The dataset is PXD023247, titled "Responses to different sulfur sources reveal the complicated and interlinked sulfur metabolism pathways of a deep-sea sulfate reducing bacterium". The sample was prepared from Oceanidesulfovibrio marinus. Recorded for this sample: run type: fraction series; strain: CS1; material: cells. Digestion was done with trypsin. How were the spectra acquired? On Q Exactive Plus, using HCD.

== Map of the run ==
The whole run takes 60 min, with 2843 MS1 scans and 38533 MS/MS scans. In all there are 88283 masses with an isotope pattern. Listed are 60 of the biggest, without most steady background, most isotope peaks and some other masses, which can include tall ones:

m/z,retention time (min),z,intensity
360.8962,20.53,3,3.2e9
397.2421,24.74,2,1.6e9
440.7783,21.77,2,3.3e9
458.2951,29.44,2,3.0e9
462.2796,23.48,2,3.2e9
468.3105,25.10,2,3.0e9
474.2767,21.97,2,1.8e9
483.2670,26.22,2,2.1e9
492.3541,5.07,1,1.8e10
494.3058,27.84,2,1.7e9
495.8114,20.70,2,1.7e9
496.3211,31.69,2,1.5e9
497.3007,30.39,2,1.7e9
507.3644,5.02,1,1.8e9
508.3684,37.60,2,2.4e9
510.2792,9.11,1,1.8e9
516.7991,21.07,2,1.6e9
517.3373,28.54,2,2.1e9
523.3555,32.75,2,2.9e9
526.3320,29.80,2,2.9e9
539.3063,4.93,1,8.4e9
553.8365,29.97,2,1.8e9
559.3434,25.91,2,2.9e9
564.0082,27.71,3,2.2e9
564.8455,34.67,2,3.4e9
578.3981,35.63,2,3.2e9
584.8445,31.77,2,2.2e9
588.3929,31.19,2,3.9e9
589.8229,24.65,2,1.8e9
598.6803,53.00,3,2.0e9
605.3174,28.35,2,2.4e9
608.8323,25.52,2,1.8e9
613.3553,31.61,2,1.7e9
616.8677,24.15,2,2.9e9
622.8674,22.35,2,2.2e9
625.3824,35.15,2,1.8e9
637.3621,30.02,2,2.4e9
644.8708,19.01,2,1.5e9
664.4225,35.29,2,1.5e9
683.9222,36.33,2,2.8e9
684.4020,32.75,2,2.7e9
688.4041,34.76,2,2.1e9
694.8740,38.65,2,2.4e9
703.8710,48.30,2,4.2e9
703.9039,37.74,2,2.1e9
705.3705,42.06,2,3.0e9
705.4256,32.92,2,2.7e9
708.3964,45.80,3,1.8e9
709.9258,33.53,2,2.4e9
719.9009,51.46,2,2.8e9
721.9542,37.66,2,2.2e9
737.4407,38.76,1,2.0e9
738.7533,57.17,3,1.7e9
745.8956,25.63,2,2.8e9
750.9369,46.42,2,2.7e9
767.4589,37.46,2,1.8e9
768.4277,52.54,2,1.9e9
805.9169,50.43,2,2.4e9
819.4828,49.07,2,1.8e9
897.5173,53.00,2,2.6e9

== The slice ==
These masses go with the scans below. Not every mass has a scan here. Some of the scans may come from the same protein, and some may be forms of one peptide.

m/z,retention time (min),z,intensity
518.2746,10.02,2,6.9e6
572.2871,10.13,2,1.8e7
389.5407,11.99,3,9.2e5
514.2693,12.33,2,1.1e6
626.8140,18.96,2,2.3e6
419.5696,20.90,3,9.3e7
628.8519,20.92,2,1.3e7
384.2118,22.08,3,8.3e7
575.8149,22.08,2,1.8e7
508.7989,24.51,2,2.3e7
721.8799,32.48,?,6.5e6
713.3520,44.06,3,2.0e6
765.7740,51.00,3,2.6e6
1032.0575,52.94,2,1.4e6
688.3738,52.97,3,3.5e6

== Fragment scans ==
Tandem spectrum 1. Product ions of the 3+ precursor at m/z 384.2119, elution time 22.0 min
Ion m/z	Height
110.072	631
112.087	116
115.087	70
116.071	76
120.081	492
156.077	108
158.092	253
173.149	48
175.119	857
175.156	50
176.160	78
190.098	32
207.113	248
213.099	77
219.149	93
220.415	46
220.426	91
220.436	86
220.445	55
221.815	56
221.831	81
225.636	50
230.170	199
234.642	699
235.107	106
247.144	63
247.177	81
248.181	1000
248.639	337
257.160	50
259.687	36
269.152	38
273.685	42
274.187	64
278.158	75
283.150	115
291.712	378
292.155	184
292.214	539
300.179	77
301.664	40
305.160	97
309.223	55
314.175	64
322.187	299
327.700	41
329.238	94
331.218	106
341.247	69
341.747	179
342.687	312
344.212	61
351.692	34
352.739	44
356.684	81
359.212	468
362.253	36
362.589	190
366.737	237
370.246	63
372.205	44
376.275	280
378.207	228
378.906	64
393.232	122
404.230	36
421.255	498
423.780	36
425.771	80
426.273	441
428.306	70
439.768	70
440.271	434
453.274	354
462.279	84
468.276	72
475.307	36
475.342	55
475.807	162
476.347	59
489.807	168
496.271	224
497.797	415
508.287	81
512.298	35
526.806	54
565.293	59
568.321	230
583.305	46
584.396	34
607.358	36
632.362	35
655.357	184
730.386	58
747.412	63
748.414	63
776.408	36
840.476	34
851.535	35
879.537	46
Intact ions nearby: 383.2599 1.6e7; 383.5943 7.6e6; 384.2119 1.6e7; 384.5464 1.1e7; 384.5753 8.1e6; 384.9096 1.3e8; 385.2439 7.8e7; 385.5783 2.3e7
Putative peptide: (tmt)-EHSFVFR (confidence 0.99)
From: Cytosolic protein (E8L03_12360, A0ABX6NGC4)
Annotation: 175.119 y1, 322.187 y2, 421.255 y3, 568.321 y4, 655.357 y5, 359.212 b1, 496.271 b2, 248.639 b2++, 583.305 b3, 292.155 b3++, 158.092 y1-NH3, 305.160 y2-NH3, 404.230 y3-NH3, 565.293 b3-H2O, 283.150 b3-H2O++, 356.684 b4-H2O++, 331.218 a1, 468.276 a2, 378.207 precursor-H2O+++, 110.072 imm(H), 112.087 imm(R-NH3), 120.081 imm(F), 230.170 cleaved tag

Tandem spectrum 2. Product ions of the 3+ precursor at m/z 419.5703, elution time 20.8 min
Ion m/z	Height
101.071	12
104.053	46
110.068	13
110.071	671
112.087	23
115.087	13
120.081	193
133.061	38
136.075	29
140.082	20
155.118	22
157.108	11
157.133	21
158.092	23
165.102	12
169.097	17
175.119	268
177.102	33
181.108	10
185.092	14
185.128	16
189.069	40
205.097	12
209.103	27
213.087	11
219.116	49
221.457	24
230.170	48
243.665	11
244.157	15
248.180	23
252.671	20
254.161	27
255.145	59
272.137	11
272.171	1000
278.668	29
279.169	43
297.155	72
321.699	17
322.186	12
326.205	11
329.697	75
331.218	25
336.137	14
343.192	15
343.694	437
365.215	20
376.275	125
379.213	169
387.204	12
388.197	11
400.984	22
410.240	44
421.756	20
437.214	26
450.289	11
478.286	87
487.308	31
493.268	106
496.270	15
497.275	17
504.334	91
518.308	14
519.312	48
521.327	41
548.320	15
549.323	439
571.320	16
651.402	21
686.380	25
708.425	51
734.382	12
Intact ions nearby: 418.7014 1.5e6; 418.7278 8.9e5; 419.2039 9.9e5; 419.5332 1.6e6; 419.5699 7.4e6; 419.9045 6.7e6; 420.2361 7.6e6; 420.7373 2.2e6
Putative peptide: (tmt)-TFAHAIDPR (confidence 0.99)
From: Cytosolic protein (E8L03_12360, A0ABX6NGC4)
Annotation: 175.119 y1, 272.171 y2, 571.320 y5, 331.218 b1, 478.286 b2, 549.323 b3, 686.380 b4, 343.694 b4++, 379.213 b5++, 493.268 b7++, 157.108 y1-H2O, 158.092 y1-NH3, 254.161 y2-H2O, 255.145 y2-NH3, 450.289 a2, 521.327 a3, 157.133 internal AI-CO, 181.108 internal AH-CO, 185.092 internal DP-CO, 185.128 internal AI, 209.103 internal AH, 213.087 internal DP, 322.186 internal HAI, 437.214 internal HAID, 110.071 imm(H), 112.087 imm(R-NH3), 120.081 imm(F), 230.170 cleaved tag

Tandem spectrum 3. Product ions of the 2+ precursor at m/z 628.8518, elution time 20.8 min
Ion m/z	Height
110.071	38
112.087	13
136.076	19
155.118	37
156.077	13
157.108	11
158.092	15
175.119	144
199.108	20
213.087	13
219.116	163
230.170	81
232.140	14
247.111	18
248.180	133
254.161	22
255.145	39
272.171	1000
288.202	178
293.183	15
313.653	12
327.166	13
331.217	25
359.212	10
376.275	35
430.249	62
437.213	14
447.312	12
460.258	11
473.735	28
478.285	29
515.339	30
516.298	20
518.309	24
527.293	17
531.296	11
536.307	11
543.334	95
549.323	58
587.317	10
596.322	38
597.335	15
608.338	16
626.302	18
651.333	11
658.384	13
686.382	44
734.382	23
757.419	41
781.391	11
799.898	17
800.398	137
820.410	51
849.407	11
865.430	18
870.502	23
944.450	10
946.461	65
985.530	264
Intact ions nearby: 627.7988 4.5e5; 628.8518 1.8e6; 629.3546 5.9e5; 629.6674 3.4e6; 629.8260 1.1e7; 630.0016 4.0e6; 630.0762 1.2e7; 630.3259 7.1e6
The same neutral mass as scan 2, in a different charge state and at about the same time. The peaks in common include that scan's b1, b2, b3, b4, y1 and y2.
Putative peptide: (tmt)-TFAHAIDPR (confidence 0.99)
From: Cytosolic protein (E8L03_12360, A0ABX6NGC4)
Annotation: 175.119 y1, 272.171 y2, 331.217 b1, 478.285 b2, 549.323 b3, 686.382 b4, 757.419 b5, 870.502 b6, 985.530 b7, 157.108 y1-H2O, 158.092 y1-NH3, 254.161 y2-H2O, 255.145 y2-NH3, 658.384 a4, 213.087 internal DP, 437.213 internal HAID, 110.071 imm(H), 112.087 imm(R-NH3), 230.170 cleaved tag

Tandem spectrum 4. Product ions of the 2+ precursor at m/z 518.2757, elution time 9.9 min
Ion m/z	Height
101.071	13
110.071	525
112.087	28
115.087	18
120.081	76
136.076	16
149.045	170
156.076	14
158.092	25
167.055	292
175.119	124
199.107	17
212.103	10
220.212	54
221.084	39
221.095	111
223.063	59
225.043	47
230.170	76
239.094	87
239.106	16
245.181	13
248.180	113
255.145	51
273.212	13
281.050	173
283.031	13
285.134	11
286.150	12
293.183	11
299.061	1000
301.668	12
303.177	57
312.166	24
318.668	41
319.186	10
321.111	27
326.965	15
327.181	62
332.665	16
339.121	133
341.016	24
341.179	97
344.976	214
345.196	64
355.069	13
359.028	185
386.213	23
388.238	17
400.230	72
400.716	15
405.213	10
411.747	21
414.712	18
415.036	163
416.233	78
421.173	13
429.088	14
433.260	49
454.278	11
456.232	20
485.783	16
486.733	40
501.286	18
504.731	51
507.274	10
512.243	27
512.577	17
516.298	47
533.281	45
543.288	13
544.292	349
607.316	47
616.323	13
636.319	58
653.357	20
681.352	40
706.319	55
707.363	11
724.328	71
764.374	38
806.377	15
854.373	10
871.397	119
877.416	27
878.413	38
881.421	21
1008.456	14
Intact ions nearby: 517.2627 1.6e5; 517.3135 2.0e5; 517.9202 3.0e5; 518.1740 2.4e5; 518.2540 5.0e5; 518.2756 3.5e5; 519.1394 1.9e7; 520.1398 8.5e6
Putative peptide: (tmt)-GYGEAGPR (confidence 0.65)
From: FtsX-like permease family protein (E8L03_18220, A0ABX6NM16), if the peptide is right
Annotation: 175.119 y1, 400.230 y4, 507.274 b3, 636.319 b4, 707.363 b5, 764.374 b6, 158.092 y1-NH3, 255.145 y2-NH3, 312.166 y3-NH3, 512.243 y5-NH3, 285.134 y6-NH3++, 112.087 imm(R-NH3), 136.076 imm(Y), 230.170 cleaved tag

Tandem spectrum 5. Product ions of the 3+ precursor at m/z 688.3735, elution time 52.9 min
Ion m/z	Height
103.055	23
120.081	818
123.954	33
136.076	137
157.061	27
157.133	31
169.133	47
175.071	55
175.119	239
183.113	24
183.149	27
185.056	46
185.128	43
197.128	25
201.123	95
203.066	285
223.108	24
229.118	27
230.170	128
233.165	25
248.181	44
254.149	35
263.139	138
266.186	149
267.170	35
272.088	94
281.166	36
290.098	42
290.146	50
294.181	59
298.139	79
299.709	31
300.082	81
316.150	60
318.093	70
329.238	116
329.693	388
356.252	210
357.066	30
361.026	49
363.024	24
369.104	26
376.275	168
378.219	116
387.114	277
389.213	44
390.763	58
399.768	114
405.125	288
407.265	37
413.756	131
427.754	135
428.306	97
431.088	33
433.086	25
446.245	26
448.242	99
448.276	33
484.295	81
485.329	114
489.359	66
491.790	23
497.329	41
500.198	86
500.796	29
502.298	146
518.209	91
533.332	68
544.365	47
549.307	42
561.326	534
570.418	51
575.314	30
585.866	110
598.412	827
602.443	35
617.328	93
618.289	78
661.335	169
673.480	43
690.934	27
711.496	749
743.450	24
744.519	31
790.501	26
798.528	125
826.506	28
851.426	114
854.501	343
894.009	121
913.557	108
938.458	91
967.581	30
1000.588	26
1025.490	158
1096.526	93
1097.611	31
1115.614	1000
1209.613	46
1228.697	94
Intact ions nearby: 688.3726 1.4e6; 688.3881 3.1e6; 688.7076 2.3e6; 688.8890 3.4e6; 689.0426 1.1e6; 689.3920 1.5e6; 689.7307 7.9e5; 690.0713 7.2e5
Putative peptide: (tmt)-AM(ox)IPPVLASSYADLVDR (confidence 0.99)
From: HEPN domain-containing protein (DQK91_14955, A0A6P1ZI50)
Annotation: 175.119 y1, 290.146 y2, 389.213 y3, 502.298 y4, 617.328 y5, 851.426 y7, 938.458 y8, 1025.490 y9, 1096.526 y10, 1209.613 y11, 448.242 b2, 561.326 b3, 854.501 b6, 967.581 b7, 497.329 b3-CH4SO, 790.501 b6-CH4SO, 533.332 a3, 826.506 a6, 294.181 internal PPV, 407.265 internal IPPV, 136.076 imm(Y), 230.170 cleaved tag

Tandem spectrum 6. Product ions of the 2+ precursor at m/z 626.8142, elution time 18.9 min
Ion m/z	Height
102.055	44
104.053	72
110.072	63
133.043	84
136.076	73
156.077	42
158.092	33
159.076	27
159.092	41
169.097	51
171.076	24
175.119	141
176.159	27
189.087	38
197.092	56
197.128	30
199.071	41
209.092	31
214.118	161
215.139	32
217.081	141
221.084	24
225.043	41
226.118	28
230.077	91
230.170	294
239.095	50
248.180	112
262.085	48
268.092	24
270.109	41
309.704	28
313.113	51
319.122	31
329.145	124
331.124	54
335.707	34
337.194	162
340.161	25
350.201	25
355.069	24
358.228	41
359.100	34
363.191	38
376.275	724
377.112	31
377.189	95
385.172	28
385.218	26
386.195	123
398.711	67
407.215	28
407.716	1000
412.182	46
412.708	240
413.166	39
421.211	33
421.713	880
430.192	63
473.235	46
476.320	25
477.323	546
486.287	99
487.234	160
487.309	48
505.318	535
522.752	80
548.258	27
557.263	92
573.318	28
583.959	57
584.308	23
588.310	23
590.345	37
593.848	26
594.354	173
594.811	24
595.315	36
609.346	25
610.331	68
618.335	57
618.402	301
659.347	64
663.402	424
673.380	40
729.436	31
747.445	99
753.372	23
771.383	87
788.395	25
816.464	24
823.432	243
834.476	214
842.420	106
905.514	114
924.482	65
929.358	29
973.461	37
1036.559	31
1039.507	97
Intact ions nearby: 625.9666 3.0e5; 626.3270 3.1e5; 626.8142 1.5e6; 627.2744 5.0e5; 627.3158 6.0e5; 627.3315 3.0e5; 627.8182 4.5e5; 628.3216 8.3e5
Putative peptide: VNDTC(cam)WTK(tmt) (confidence 0.99)
From: Cytosolic protein (E8L03_12360, A0ABX6NGC4)
Annotation: 376.275 y1, 477.323 y2, 663.402 y3, 823.432 y4, 924.482 y5, 1039.507 y6, 214.118 b2, 329.145 b3, 430.192 b4, 197.092 b2-NH3, 412.182 b4-H2O, 413.166 b4-NH3, 313.113 internal NDT-H2O, 331.124 internal NDT, 359.100 internal DTC(cam)-H2O, 377.112 internal DTC(cam), 133.043 imm(C(cam)), 159.092 imm(W), 230.170 cleaved tag

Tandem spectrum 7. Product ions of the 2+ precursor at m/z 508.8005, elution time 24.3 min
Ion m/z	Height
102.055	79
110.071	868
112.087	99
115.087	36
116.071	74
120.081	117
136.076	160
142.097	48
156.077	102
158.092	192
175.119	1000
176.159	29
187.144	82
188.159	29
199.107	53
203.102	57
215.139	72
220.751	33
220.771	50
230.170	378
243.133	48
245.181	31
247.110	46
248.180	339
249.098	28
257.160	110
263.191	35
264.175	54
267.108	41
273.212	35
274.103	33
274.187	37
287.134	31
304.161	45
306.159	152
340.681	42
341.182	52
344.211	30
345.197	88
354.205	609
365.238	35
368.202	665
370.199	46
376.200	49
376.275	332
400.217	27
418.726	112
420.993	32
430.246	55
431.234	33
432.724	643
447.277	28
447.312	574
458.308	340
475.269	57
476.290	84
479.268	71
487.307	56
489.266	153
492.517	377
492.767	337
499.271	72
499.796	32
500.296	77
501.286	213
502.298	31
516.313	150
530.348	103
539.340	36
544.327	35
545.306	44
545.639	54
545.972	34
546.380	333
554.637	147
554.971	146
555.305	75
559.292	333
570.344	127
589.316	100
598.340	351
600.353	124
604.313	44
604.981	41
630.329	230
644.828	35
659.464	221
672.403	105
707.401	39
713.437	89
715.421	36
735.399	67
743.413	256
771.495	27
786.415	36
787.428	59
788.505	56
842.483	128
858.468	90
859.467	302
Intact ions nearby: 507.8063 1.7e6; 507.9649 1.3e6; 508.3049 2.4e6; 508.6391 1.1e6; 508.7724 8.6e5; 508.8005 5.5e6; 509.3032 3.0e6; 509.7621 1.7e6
Putative peptide: (tmt)-DVDAIVR (confidence 0.95)
From: FtsX-like permease family protein (E8L03_18220, A0ABX6NM16)
Annotation: 175.119 y1, 274.187 y2, 458.308 y4, 672.403 y6, 345.197 b1, 559.292 b3, 630.329 b4, 743.413 b5, 842.483 b6, 158.092 y1-NH3, 257.160 y2-NH3, 715.421 a5, 499.796 precursor-H2O++, 112.087 imm(R-NH3), 230.170 cleaved tag

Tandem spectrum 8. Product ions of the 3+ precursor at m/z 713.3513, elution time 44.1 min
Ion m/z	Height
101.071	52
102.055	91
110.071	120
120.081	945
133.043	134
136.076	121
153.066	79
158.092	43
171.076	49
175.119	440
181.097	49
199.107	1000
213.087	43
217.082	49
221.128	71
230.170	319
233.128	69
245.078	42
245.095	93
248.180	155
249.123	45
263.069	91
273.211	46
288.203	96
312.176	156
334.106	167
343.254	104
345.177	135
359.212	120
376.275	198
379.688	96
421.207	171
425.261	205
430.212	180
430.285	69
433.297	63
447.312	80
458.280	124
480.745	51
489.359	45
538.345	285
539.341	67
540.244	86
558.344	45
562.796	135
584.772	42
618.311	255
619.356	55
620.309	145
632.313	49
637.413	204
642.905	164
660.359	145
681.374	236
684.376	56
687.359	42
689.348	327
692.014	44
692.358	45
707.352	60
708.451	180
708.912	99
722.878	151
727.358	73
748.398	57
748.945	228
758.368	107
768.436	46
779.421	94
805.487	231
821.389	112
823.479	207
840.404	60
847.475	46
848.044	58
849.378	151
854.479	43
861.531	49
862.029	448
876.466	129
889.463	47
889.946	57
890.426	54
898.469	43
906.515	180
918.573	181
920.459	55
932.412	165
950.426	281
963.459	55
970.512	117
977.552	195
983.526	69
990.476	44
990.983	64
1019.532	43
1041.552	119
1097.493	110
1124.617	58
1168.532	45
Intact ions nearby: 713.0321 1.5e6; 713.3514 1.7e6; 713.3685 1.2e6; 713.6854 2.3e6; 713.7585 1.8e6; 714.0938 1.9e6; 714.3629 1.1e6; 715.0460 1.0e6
Putative peptide: (tmt)-LC(cam)DAC(cam)TFAM(ox)DAVLLHR (confidence 0.98)
From: HEPN domain-containing protein (DQK91_14955, A0A6P1ZI50)
Annotation: 175.119 y1, 312.176 y2, 425.261 y3, 538.345 y4, 637.413 y5, 708.451 y6, 823.479 y7, 970.512 y8, 1041.552 y9, 343.254 b1, 618.311 b3, 689.348 b4, 849.378 b5, 950.426 b6, 1097.493 b7, 1168.532 b8, 158.092 y1-NH3, 906.515 y8-CH4SO, 977.552 y9-CH4SO, 1124.617 y10-CH4SO, 932.412 b6-H2O, 821.389 a5, 692.014 precursor-CH4SO+++, 707.352 precursor-H2O+++, 334.106 internal AM(ox)D, 110.071 imm(H), 120.081 imm(F), 133.043 imm(C(cam)), 230.170 cleaved tag

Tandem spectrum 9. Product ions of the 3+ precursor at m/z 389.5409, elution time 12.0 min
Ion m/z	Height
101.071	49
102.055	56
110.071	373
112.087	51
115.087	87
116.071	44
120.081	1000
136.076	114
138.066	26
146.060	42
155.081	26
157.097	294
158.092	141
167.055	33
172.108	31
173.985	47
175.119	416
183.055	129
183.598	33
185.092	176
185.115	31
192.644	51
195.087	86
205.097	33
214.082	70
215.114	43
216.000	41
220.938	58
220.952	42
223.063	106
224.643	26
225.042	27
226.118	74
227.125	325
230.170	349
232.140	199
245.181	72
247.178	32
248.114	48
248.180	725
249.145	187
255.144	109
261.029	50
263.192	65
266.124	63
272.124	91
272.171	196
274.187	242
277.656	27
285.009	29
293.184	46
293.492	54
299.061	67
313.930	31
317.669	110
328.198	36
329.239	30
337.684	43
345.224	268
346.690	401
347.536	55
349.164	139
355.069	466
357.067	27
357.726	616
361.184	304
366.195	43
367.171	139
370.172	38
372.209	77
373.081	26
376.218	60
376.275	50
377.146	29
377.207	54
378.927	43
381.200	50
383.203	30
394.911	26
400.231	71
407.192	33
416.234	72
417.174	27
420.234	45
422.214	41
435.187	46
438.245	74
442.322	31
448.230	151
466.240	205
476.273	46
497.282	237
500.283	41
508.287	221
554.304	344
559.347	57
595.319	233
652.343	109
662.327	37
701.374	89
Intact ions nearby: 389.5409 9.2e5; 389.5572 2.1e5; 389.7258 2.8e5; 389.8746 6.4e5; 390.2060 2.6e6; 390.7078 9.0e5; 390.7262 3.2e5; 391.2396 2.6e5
Putative peptide: HGATVFGPQPR (confidence 0.99)
From: Large ribosomal subunit protein uL4 (rplD, A0A6P1ZE37)
Annotation: 175.119 y1, 272.171 y2, 400.231 y3, 497.282 y4, 249.145 y4++, 554.304 y5, 277.656 y5++, 701.374 y6, 195.087 b2, 266.124 b3, 367.171 b4, 466.240 b5, 158.092 y1-NH3, 255.144 y2-NH3, 383.203 y3-NH3, 248.114 b3-H2O, 349.164 b4-H2O, 438.245 a5, 101.071 imm(Q), 110.071 imm(H), 112.087 imm(R-NH3), 120.081 imm(F)

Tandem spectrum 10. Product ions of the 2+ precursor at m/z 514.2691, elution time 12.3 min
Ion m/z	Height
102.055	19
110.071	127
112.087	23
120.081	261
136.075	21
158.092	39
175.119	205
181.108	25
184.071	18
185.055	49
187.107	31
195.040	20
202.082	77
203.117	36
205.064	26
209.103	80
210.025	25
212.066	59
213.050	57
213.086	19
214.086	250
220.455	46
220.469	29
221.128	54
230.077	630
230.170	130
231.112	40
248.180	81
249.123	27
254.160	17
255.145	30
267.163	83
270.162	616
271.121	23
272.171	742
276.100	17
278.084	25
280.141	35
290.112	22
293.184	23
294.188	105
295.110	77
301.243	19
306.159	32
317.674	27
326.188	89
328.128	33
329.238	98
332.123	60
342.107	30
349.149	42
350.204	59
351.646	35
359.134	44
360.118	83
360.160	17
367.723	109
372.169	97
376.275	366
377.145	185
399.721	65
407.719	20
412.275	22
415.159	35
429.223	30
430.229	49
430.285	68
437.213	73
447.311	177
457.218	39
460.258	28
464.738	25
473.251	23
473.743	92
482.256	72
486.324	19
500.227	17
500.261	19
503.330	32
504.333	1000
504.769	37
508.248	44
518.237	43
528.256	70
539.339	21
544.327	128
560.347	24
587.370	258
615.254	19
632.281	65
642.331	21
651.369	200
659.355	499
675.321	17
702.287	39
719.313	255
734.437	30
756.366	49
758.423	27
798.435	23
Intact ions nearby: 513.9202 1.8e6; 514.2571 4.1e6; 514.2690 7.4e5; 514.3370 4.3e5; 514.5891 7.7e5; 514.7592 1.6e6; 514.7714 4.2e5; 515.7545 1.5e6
Compared with scan 3, the neutral mass is about 229.17 Da lighter. The peaks in common include scan 3's y1 and y2. Moved by the same mass: scan 3's b2 to 249.123, b4 to 457.218, b5 to 528.256, b7 to 756.366.
Putative peptide: TFAHAIDPR (confidence 0.95)
From: Cytosolic protein (E8L03_12360, A0ABX6NGC4)
Annotation: 175.119 y1, 272.171 y2, 249.123 b2, 457.218 b4, 528.256 b5, 756.366 b7, 158.092 y1-NH3, 254.160 y2-H2O, 255.145 y2-NH3, 231.112 b2-H2O, 221.128 a2, 429.223 a4, 500.261 a5, 110.071 imm(H), 112.087 imm(R-NH3), 120.081 imm(F)

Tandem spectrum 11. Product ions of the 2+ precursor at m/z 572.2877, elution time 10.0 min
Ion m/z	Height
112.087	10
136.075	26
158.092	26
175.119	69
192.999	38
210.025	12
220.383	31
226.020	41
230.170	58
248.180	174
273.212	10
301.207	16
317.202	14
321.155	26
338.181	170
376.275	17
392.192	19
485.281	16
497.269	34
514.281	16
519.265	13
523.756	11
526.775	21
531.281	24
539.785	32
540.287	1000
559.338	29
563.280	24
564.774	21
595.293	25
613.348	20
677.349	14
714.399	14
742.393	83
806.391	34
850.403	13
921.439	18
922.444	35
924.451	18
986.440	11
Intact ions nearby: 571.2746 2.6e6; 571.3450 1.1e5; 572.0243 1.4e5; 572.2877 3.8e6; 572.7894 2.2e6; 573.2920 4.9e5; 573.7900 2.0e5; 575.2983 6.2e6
Putative peptide: (tmt)-SGGM(ox)VEYR (confidence 0.99)
From: Cytosolic protein (E8L03_12360, A0ABX6NGC4)
Annotation: 175.119 y1, 338.181 y2, 317.202 b1, 677.349 b5, 806.391 b6, 158.092 y1-NH3, 321.155 y2-NH3, 514.281 b4-CH4SO, 613.348 b5-CH4SO, 742.393 b6-CH4SO, 540.287 precursor-CH4SO++, 563.280 precursor-H2O++, 112.087 imm(R-NH3), 136.075 imm(Y), 230.170 cleaved tag

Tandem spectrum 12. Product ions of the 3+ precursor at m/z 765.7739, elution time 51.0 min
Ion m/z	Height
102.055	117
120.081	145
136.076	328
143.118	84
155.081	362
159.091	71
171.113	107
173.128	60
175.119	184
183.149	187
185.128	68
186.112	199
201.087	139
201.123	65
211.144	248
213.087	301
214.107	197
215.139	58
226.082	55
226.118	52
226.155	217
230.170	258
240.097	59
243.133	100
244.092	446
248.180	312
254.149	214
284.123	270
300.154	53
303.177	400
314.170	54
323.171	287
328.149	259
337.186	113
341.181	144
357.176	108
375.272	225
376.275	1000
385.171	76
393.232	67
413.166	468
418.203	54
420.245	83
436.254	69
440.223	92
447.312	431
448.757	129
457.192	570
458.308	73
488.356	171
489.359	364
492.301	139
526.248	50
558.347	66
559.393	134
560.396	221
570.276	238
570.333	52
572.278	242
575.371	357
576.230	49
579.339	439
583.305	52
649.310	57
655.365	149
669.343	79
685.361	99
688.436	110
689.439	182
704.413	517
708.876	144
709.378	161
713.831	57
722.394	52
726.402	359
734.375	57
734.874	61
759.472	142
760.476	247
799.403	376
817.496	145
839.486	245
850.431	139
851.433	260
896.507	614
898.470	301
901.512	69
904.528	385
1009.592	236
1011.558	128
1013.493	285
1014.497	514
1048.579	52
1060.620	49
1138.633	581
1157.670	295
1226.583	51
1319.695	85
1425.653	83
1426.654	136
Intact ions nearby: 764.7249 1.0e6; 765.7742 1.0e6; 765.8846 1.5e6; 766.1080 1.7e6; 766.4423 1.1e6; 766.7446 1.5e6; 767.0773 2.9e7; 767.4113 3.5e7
Putative peptide: (tmt)-YVYALGLEPGVSIEQAK(tmt) (confidence 0.99)
From: FtsX-like permease family protein (E8L03_18220, A0ABX6NM16)
Annotation: 376.275 y1, 447.312 y2, 575.371 y3, 704.413 y4, 817.496 y5, 904.528 y6, 1060.620 y8, 1157.670 y9, 579.339 y9++, 393.232 b1, 492.301 b2, 655.365 b3, 726.402 b4, 839.486 b5, 896.507 b6, 1009.592 b7, 1138.633 b8, 558.347 y3-NH3, 570.333 y9-H2O++, 254.149 internal PGV, 284.123 internal EPG, 300.154 internal GLE, 341.181 internal PGVS, 583.305 internal PGVSIE, 102.055 imm(E), 136.076 imm(Y), 230.170 cleaved tag

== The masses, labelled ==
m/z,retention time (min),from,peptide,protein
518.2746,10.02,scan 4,(tmt)-GYGEAGPR (uncertain),"FtsX-like permease family protein (A0ABX6NM16), if the peptide is right"
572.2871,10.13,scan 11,(tmt)-SGGM(ox)VEYR,Cytosolic protein (A0ABX6NGC4)
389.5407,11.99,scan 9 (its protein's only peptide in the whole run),HGATVFGPQPR,rplD (rests on one peptide)
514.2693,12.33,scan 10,TFAHAIDPR,Cytosolic protein (A0ABX6NGC4)
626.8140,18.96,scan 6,VNDTC(cam)WTK(tmt),Cytosolic protein (A0ABX6NGC4)
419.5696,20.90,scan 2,(tmt)-TFAHAIDPR,Cytosolic protein (A0ABX6NGC4)
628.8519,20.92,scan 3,(tmt)-TFAHAIDPR,Cytosolic protein (A0ABX6NGC4)
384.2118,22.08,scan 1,(tmt)-EHSFVFR,Cytosolic protein (A0ABX6NGC4)
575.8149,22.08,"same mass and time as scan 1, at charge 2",(tmt)-EHSFVFR,Cytosolic protein (A0ABX6NGC4)
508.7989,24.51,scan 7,(tmt)-DVDAIVR,FtsX-like permease family protein (A0ABX6NM16)
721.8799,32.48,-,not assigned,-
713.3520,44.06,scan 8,(tmt)-LC(cam)DAC(cam)TFAM(ox)DAVLLHR,HEPN domain-containing protein (A0A6P1ZI50)
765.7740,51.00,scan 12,(tmt)-YVYALGLEPGVSIEQAK(tmt),FtsX-like permease family protein (A0ABX6NM16)
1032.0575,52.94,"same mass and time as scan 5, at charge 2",(tmt)-AM(ox)IPPVLASSYADLVDR,HEPN domain-containing protein (A0A6P1ZI50)
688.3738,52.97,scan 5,(tmt)-AM(ox)IPPVLASSYADLVDR,HEPN domain-containing protein (A0A6P1ZI50)

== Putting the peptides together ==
- Scans 1, 2, 3, 6, 10 and 11: 4 peptides of Cytosolic protein (E8L03_12360, A0ABX6NGC4). These scans cover residues 119-126, 172-178 and 200-216 of its 242 residues.
- Scans 5 and 8: 2 peptides of HEPN domain-containing protein (DQK91_14955, A0A6P1ZI50). These scans cover residues 42-57 and 79-95 of its 132 residues.
- Scans 7 and 12: 2 peptides of FtsX-like permease family protein (E8L03_18220, A0ABX6NM16). These scans cover residues 232-248 and 726-732 of its 861 residues. Scan 4 may belong here too.